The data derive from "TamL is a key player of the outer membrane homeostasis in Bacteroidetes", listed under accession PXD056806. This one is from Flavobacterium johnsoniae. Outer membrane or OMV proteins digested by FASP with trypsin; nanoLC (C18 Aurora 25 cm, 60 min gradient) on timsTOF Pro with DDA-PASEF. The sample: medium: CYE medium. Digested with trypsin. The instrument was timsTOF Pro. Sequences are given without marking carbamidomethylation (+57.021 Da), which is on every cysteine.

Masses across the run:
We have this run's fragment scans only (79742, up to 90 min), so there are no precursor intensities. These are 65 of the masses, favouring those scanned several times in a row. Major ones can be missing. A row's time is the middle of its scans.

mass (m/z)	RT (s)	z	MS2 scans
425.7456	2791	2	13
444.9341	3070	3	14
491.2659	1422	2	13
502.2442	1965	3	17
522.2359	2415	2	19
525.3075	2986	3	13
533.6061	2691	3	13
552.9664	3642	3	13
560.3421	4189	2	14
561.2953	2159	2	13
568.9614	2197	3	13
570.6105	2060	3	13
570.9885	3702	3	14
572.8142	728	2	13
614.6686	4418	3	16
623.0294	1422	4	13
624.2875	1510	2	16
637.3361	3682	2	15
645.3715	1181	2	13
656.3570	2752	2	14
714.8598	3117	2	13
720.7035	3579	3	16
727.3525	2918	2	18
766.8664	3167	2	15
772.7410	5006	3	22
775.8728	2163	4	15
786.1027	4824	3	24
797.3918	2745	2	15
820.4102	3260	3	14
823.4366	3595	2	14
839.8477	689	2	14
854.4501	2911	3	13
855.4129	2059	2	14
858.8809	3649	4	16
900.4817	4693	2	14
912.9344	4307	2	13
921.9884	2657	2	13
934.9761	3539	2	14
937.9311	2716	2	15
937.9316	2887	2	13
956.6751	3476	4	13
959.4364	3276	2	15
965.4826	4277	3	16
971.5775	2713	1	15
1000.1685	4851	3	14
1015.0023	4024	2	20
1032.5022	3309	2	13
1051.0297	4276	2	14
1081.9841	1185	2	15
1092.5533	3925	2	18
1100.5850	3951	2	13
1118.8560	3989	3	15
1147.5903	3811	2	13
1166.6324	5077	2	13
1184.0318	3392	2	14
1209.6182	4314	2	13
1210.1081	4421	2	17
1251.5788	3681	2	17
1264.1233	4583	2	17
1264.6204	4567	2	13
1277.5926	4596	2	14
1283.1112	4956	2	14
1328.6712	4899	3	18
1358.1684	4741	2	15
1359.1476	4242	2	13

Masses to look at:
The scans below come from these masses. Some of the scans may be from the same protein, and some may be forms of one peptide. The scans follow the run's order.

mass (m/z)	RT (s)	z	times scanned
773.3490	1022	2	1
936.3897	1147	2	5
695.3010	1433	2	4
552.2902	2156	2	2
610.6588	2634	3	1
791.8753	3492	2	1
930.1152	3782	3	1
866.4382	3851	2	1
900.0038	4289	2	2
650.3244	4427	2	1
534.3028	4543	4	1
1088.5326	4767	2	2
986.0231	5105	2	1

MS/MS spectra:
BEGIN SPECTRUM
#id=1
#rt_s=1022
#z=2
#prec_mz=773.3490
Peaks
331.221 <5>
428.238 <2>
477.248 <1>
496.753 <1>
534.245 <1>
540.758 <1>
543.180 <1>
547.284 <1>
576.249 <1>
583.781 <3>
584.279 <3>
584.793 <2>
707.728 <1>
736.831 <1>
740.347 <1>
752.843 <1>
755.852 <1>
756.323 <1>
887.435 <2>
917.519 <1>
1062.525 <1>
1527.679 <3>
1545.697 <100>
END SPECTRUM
Putative IDs: {"TYDSSSPNFTN[Deamidated]RR": 0.50, "TYDSSSPN[Deamidated]FTNRR": 0.20, "none of these": 0.30}
These differ only in where the modification sits.
Source protein: Hypothetical lipoprotein (Fjoh_4940, A5FA28), if the peptide is right
Fragment annotation for the leading candidate:
mz,ion
331.221,y2
547.284,y4
496.753,y8++
583.781,y10++
428.238,y3-H2O
887.435,y7-H2O
1545.697,precursor
584.279,y10++ M+1

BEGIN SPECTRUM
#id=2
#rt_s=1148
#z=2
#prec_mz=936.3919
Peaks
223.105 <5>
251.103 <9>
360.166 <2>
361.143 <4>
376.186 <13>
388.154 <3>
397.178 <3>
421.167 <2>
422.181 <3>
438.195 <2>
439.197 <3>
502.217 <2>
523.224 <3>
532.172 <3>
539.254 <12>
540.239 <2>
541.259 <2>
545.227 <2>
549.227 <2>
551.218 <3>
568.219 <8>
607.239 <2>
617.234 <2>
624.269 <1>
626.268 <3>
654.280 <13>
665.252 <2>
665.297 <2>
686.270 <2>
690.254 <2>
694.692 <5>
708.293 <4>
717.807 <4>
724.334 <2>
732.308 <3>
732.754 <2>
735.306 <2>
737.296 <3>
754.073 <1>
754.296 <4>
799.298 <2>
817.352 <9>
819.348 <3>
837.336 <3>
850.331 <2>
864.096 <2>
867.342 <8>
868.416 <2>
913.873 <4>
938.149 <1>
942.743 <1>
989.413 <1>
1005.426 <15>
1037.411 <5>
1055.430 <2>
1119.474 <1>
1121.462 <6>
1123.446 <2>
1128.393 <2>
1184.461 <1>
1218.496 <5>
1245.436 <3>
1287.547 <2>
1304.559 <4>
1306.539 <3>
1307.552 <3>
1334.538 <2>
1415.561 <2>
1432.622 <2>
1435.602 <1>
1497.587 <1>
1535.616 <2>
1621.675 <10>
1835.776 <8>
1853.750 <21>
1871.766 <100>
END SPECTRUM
Putative IDs: {"SYSTQ[Deamidated]GQNSTYDYSNR": 0.95}
Source protein: Hypothetical lipoprotein (Fjoh_4940, A5FA28)
Fragment annotation:
mz,ion
539.254,y4
654.280,y5
817.352,y6
1005.426,y8
1119.474,y9
624.269,y10++
1304.559,y11
1621.675,y14
251.103,b2
568.219,b5
867.342,b8
1055.430,b10
1218.496,b11
1287.547,y11-NH3
1415.561,y12-H2O
708.293,y12-H2O++
421.167,b4-H2O
607.239,b6-H2O
735.306,b7-H2O
850.331,b8-NH3
1037.411,b10-H2O
223.105,a2
1871.766,precursor

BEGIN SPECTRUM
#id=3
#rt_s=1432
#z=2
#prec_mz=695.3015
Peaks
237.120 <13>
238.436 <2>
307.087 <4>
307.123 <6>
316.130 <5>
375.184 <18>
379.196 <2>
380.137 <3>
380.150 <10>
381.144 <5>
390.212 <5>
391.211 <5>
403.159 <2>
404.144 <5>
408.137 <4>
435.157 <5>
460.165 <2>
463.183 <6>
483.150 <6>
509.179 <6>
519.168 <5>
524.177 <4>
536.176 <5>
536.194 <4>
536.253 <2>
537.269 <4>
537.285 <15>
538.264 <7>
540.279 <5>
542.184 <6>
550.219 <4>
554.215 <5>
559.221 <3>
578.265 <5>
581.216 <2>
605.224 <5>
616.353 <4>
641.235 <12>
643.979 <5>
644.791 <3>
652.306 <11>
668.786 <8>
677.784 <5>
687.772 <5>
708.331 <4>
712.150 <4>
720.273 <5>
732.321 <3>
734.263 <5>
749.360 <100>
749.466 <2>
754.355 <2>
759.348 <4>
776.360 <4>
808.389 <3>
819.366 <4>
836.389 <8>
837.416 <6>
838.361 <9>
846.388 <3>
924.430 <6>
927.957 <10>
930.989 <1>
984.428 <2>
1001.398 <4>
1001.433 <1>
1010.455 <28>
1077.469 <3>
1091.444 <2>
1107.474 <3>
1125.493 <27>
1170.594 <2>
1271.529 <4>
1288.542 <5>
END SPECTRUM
Putative IDs: {"TYDSSSPN[Deamidated]FTNR": 0.90, "TYDSSSPNFTN[Deamidated]R": 0.05}
These differ only in where the modification sits.
Source protein: Hypothetical lipoprotein (Fjoh_4940, A5FA28)
Fragment annotation for the leading candidate:
mz,ion
390.212,y3
537.285,y4
652.306,y5
749.360,y6
375.184,y6++
836.389,y7
1010.455,y9
1125.493,y10
1288.542,y11
380.150,b3
554.215,b5
641.235,b6
732.321,y6-NH3
819.366,y7-NH3
1107.474,y10-H2O
1271.529,y11-NH3
536.194,b5-H2O
720.273,b7-H2O
237.120,a2

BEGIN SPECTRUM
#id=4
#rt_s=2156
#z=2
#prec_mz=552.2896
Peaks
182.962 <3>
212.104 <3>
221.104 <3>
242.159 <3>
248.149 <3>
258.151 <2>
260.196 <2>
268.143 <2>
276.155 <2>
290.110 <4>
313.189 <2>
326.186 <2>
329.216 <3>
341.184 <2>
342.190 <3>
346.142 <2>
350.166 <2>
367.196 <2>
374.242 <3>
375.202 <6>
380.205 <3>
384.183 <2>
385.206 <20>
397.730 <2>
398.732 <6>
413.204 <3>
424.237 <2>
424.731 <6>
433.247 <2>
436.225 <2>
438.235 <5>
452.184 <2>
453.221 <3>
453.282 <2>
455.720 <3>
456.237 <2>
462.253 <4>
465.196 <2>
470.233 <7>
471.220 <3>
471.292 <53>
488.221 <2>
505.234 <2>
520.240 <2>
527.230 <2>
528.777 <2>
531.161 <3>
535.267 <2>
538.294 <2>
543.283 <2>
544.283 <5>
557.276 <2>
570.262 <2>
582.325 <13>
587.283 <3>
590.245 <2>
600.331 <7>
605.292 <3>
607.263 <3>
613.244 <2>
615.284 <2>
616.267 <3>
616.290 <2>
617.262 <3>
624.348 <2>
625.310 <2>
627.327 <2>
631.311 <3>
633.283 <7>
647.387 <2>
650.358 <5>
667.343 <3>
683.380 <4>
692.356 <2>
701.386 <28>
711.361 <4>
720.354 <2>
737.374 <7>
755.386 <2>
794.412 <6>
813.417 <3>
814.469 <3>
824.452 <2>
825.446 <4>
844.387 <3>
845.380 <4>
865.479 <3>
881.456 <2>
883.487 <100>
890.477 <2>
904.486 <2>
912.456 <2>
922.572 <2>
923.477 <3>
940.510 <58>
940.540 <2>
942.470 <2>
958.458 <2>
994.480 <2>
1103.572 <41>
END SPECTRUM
Putative IDs: not identified

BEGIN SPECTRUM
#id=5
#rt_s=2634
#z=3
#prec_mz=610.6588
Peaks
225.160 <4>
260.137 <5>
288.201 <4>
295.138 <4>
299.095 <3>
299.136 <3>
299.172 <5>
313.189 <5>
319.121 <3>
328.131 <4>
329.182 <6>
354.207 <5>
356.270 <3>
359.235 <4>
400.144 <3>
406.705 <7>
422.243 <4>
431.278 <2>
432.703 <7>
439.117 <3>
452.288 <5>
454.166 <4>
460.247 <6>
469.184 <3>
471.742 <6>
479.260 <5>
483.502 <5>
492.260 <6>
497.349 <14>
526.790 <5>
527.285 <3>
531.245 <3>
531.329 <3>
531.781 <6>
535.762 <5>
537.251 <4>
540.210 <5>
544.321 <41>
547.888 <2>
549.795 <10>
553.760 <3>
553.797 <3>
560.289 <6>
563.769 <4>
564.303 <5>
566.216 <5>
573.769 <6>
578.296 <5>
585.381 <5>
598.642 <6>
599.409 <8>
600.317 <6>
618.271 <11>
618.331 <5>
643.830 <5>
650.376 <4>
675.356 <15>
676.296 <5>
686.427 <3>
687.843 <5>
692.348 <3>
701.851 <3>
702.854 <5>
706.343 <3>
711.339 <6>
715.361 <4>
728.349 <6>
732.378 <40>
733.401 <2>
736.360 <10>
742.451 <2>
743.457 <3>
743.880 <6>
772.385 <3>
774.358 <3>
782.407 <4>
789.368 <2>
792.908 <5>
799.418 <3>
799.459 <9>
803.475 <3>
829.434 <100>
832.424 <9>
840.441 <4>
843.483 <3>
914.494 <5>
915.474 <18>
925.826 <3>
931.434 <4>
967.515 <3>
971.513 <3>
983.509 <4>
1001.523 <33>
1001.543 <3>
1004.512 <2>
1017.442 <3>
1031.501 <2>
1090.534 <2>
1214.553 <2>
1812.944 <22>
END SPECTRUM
Putative IDs: {"KVGVLTSGGDSPGMNAAIR": 0.99}
Source protein: ATP-dependent 6-phosphofructokinase (pfkA, A5FB25)
Fragment annotation:
mz,ion
288.201,y2
359.235,y3
544.321,y5
675.356,y6
732.378,y7
829.434,y8
1031.501,y10
497.349,b5
742.451,b8
799.459,b9
914.494,b10
1001.523,b11
549.795,b12++
578.296,b13++
643.830,b14++
736.360,b16++
527.285,y5-NH3
715.361,y7-NH3
406.705,y8-NH3++
535.762,y11-H2O++
1214.553,y13-H2O
792.908,y17-H2O++
983.509,b11-H2O
492.260,b11-H2O++
915.474,precursor++

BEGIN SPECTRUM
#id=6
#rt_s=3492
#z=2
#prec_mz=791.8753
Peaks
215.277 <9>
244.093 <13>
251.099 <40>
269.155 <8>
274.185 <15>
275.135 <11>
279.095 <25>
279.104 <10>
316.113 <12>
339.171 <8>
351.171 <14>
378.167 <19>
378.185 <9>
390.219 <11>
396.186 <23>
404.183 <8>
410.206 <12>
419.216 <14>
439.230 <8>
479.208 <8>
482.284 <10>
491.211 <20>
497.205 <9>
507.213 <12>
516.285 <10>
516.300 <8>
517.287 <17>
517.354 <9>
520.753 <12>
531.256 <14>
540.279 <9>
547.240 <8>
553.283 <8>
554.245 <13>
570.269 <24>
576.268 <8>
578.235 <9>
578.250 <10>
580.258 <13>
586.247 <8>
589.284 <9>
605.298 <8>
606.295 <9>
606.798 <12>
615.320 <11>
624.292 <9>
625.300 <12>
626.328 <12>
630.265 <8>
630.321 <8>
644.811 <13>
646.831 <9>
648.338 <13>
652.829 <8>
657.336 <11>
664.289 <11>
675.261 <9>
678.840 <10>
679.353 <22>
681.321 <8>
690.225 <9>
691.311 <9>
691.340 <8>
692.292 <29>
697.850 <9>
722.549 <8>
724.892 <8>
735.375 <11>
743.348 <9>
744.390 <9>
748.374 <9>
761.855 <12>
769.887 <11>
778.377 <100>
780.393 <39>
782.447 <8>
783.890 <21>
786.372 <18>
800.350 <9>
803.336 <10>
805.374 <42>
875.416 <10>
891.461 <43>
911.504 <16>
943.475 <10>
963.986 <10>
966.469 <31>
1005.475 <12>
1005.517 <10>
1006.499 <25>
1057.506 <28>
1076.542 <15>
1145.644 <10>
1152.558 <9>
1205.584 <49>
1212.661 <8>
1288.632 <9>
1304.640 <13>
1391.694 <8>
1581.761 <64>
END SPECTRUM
Putative IDs: {"DYVEANLPEYDVR": 0.99}
Source protein: ATP-dependent 6-phosphofructokinase (pfkA, A5FB25)
Fragment annotation:
mz,ion
274.185,y2
681.321,y5
778.377,y6
891.461,y7
1076.542,y9
1205.584,y10
1304.640,y11
652.829,y11++
279.095,b2
378.167,b3
507.213,b4
578.250,b5
692.292,b6
805.374,b7
664.289,y5-NH3
675.261,b6-NH3

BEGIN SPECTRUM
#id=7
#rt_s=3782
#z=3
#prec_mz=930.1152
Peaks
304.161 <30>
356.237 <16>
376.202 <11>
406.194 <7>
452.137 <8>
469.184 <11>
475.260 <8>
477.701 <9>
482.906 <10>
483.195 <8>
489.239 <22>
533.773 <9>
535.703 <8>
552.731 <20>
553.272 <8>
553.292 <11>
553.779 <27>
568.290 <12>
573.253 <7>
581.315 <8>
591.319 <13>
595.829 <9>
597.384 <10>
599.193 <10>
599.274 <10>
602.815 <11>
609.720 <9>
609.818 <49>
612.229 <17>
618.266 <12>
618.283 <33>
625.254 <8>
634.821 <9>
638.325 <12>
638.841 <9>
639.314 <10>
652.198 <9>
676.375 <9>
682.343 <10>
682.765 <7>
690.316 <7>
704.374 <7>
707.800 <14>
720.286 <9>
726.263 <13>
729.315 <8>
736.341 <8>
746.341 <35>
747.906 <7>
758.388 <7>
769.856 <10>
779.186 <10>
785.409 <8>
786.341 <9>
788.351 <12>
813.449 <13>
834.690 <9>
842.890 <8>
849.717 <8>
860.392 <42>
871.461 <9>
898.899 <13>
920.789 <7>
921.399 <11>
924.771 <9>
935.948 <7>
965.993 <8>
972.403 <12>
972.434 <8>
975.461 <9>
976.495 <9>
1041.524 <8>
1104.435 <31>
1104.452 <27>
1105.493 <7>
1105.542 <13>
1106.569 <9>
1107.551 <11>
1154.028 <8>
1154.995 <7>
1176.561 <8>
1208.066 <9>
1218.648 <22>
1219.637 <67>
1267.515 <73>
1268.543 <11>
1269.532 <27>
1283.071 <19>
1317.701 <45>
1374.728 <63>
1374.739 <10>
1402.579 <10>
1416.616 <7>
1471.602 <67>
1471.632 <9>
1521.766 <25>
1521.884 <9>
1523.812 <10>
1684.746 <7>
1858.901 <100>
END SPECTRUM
Putative IDs: {"LLQQSDKYELVGFYDENQENAER": 0.90}
Source protein: Predicted dehydrogenase (SAMN05444388_104131, A0A1M5MCV3)
Fragment annotation:
mz,ion
304.161,y2
489.239,y4
618.283,y5
746.341,y6
860.392,y7
1104.452,y9
552.731,y9++
1267.515,y10
707.800,y11++
1471.602,y12
813.449,b7
976.495,b8
1105.542,b9
553.272,b9++
1218.648,b10
609.818,b10++
1317.701,b11
1374.728,b12
1521.766,b13
729.315,y6-NH3
972.403,y8-NH3
625.254,y10-H2O++
553.292,b5-NH3
406.194,internal-YEL

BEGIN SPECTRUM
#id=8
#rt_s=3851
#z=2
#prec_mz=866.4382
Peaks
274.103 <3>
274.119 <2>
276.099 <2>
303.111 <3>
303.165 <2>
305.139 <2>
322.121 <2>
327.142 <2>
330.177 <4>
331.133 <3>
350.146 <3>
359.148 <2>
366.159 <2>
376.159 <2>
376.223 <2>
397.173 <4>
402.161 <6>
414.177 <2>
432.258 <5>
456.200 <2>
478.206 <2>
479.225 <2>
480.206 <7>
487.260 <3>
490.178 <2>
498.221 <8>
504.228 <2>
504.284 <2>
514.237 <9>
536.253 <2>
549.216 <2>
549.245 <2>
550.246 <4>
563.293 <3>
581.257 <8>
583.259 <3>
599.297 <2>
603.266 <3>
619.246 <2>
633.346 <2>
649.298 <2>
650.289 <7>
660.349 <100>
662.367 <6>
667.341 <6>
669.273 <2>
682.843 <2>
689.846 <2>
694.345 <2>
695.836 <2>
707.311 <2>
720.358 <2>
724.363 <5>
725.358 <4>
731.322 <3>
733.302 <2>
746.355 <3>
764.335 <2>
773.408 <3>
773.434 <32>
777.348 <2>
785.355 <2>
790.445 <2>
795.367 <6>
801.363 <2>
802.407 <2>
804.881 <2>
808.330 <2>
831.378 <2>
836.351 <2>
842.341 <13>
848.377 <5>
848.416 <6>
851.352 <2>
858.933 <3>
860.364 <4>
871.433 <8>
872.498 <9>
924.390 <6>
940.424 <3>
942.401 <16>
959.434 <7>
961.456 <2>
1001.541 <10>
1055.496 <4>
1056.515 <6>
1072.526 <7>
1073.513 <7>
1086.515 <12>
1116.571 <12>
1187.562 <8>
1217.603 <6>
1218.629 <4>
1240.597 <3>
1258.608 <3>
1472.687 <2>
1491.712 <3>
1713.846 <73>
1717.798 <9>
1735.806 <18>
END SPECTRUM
Putative IDs: {"QIDGTTDEVLPMGSIR": 0.99}
Source protein: Transketolase (SAMN05444388_10326, A0A1M7E1N8)
Fragment annotation:
mz,ion
432.258,y4
563.293,y5
660.349,y6
773.434,y7
872.498,y8
1001.541,y9
1116.571,y10
1217.603,y11
802.407,y15++
731.322,b7
860.364,b8
959.434,b9
1072.526,b10
1472.687,y14-H2O
397.173,b4-NH3
498.221,b5-NH3
842.341,b8-H2O
942.401,b9-NH3
1055.496,b10-NH3
274.103,internal-DGT
276.099,internal-MGS

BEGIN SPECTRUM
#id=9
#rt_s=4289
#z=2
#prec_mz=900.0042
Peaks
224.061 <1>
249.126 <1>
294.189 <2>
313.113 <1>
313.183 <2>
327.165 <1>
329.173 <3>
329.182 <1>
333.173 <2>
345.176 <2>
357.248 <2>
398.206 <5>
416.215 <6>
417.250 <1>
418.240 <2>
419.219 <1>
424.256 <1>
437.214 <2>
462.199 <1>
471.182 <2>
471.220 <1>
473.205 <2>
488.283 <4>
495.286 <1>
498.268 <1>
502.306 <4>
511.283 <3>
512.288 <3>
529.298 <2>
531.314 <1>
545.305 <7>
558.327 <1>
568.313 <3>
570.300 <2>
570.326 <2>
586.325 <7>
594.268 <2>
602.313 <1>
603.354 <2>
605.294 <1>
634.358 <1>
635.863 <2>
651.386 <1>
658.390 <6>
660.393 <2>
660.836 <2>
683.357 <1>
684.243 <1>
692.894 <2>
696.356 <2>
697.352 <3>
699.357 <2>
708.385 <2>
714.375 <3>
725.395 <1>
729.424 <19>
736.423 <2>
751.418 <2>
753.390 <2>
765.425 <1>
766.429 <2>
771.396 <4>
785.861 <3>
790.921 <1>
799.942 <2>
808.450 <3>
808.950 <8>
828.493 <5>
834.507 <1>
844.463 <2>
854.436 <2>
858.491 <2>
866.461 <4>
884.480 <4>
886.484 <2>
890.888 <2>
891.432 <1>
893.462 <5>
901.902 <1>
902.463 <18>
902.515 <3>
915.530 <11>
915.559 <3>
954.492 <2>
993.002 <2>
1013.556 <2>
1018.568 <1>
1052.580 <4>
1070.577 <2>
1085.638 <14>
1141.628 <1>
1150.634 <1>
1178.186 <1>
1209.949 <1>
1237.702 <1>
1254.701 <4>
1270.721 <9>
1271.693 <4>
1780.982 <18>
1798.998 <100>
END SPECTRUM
Putative IDs: {"IASGSLGQGLSVALGAAQAK": 0.99}
Source protein: Transketolase (SAMN05444388_10326, A0A1M7E1N8)
Fragment annotation:
mz,ion
417.250,y4
488.283,y5
545.305,y6
658.390,y7
729.424,y8
828.493,y9
915.530,y10
1085.638,y12
1270.721,y14
635.863,y14++
329.182,b4
416.215,b5
529.298,b6
586.325,b7
714.375,b8
771.396,b9
884.480,b10
1070.577,b12
1141.628,b13
1254.701,b14
398.206,b5-H2O
511.283,b6-H2O
568.313,b7-H2O
696.356,b8-H2O
697.352,b8-NH3
753.390,b9-H2O
866.461,b10-H2O
954.492,b11-NH3
1052.580,b12-H2O
1237.702,b14-NH3
558.327,a7
1798.998,precursor
345.176,internal-SGSL

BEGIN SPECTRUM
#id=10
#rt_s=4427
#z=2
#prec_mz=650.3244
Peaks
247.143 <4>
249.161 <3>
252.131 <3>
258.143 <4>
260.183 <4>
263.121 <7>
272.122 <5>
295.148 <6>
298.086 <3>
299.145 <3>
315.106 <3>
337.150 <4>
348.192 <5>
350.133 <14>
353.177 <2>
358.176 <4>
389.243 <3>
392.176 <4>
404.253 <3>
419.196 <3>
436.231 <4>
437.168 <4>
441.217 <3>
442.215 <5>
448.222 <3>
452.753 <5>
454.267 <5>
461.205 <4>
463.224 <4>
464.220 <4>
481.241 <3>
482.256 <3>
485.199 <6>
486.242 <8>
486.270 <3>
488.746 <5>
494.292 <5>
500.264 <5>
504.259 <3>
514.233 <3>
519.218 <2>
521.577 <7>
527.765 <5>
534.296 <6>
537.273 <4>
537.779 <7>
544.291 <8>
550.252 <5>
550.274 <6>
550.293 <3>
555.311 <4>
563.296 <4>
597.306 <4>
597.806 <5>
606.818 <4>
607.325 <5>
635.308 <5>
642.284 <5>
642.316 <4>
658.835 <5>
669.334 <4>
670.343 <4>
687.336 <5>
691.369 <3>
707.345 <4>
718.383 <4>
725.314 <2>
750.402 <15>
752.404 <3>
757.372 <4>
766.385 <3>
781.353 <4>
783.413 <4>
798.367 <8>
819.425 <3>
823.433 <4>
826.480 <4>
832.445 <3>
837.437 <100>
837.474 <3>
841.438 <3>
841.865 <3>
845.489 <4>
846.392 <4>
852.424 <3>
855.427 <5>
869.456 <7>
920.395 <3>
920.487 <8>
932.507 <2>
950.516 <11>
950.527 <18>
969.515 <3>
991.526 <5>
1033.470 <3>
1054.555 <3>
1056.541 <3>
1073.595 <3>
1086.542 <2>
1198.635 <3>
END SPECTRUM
Putative IDs: {"DAYISVDFLEK": 0.90}
Source protein: Predicted dehydrogenase (SAMN05444388_104131, A0A1M5MCV3)
Fragment annotation:
mz,ion
389.243,y3
750.402,y6
837.437,y7
950.516,y8
350.133,b3
463.224,b4
550.252,b5
258.143,y2-H2O
819.425,y7-H2O
932.507,y8-H2O
348.192,internal-AYI

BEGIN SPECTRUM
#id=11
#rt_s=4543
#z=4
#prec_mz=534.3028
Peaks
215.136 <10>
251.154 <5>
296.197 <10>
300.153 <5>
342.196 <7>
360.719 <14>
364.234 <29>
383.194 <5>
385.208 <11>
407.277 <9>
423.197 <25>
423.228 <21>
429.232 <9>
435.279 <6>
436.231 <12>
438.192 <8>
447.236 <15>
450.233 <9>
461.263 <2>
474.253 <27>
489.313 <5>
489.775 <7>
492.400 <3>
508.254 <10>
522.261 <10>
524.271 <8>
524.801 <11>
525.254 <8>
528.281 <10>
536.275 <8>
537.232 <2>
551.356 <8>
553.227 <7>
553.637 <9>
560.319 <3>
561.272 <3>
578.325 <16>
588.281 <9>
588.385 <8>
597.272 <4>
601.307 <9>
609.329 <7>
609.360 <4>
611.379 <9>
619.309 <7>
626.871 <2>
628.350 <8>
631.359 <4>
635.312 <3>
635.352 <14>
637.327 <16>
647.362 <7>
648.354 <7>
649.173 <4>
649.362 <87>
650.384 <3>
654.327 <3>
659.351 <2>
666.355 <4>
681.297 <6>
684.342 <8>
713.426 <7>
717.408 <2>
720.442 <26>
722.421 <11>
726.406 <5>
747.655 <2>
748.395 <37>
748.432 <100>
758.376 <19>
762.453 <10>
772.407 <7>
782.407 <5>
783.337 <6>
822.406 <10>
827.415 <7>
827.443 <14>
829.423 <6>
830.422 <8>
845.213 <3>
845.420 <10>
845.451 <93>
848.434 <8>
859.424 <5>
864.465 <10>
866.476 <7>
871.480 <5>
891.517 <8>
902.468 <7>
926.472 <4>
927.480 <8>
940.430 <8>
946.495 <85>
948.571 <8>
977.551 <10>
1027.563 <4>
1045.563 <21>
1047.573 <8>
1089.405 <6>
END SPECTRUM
Putative IDs: {"LIHAVDVIDIVTPTLSHYK": 0.98}
Source protein: Predicted dehydrogenase (SAMN05444388_104131, A0A1M5MCV3)
Fragment annotation:
mz,ion
447.236,y3
748.395,y6
845.451,y7
423.228,y7++
946.495,y8
1045.563,y9
364.234,b3
649.362,b6
748.432,b7
827.443,y7-H2O
1027.563,y9-H2O
631.359,b6-H2O
720.442,a7
300.153,internal-TPT
385.208,internal-AVDV
423.197,internal-HAVD
429.232,internal-DIVT

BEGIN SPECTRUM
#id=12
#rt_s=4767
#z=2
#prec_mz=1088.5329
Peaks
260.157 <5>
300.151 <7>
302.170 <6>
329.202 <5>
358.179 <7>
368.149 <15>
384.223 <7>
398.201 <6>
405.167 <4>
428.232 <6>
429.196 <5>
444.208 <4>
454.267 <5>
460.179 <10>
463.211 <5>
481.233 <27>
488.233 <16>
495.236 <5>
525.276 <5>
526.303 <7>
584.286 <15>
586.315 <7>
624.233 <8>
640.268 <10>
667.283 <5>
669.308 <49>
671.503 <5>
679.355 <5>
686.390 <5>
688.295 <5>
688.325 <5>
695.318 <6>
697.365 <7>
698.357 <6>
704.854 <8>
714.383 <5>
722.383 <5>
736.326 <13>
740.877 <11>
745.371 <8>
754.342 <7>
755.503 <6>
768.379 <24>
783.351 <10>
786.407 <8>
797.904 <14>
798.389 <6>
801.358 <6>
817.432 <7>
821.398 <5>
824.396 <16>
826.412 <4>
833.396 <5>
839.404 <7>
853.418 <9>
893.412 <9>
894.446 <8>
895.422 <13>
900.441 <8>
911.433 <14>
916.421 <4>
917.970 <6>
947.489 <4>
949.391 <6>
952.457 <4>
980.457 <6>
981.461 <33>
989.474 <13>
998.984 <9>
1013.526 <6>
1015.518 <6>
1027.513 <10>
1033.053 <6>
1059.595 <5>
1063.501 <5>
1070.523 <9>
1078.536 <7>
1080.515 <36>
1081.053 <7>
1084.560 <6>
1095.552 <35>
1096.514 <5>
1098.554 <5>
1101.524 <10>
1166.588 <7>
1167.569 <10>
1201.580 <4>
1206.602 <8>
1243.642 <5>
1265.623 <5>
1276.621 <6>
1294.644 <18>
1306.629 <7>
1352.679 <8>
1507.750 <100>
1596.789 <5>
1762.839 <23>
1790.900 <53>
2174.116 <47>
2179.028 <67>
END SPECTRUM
Putative IDs: {"APNNDQLASALAQNVSTLADY": 0.99}
Source protein: Transketolase (SAMN05444388_10326, A0A1M7E1N8)
Fragment annotation:
mz,ion
368.149,y3
481.233,y4
669.308,y6
768.379,y7
1265.623,y12
1352.679,y13
640.268,b6
824.396,b8
911.433,b9
1095.552,b11
1166.588,b12
1294.644,b13
1507.750,b15
463.211,y4-H2O
1063.501,y10-H2O
1762.839,y17-NH3
736.326,b7-NH3
893.412,b9-H2O
1078.536,b11-NH3
1276.621,b13-H2O
1790.900,b18-H2O
302.170,internal-STL

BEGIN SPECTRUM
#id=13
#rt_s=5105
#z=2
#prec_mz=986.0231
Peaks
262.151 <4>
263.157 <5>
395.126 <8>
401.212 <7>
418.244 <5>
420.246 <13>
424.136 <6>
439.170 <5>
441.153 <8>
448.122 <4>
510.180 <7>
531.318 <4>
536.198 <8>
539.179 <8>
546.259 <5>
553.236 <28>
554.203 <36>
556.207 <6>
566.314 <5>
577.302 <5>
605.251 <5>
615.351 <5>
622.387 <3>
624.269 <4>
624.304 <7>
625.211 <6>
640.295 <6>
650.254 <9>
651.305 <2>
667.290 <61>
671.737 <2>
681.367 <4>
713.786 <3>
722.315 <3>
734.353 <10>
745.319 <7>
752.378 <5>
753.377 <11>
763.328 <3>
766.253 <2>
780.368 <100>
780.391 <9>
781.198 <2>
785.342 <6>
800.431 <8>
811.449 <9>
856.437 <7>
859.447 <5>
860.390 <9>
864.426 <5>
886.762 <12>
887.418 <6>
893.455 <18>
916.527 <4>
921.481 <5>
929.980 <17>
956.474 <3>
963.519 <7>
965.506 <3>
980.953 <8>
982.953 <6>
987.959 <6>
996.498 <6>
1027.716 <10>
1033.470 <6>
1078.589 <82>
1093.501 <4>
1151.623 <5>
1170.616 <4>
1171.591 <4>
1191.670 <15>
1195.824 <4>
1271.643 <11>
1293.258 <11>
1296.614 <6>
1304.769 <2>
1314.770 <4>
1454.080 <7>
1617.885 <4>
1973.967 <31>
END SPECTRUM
Putative IDs: no reliable match

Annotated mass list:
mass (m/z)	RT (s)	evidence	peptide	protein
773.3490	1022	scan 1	TYDSSSPNFTN[Deamidated]RR (uncertain)	Hypothetical lipoprotein (A5FA28), if the peptide is right
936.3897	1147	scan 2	SYSTQ[Deamidated]GQNSTYDYSNR	Hypothetical lipoprotein (A5FA28)
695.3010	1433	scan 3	TYDSSSPN[Deamidated]FTNR (site uncertain)	Hypothetical lipoprotein (A5FA28)
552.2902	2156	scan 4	no label	-
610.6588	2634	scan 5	KVGVLTSGGDSPGMNAAIR	pfkA
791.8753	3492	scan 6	DYVEANLPEYDVR	pfkA
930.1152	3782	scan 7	LLQQSDKYELVGFYDENQENAER	Predicted dehydrogenase (A0A1M5MCV3)
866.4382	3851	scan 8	QIDGTTDEVLPMGSIR	Transketolase (A0A1M7E1N8)
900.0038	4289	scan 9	IASGSLGQGLSVALGAAQAK	Transketolase (A0A1M7E1N8)
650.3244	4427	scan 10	DAYISVDFLEK	Predicted dehydrogenase (A0A1M5MCV3)
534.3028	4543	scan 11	LIHAVDVIDIVTPTLSHYK	Predicted dehydrogenase (A0A1M5MCV3)
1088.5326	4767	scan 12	APNNDQLASALAQNVSTLADY	Transketolase (A0A1M7E1N8)
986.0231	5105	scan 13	no label	-

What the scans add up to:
- Scans 2 and 3: 2 peptides of Hypothetical lipoprotein (Fjoh_4940, A5FA28). These scans cover residues 255-266 and 268-283 of its 345 residues. Scan 1 may belong here too.
- Scans 5 and 6: 2 peptides of ATP-dependent 6-phosphofructokinase (pfkA, A5FB25). These scans cover residues 7-25 and 240-252 of its 328 residues.
- Scans 7, 10 and 11: 3 peptides of Predicted dehydrogenase (SAMN05444388_104131, A0A1M5MCV3). These scans cover residues 19-41, 57-75 and 227-237 of its 321 residues.
- Scans 8, 9 and 12: 3 peptides of Transketolase (SAMN05444388_10326, A0A1M7E1N8). These scans cover residues 116-135, 183-198 and 262-282 of its 282 residues.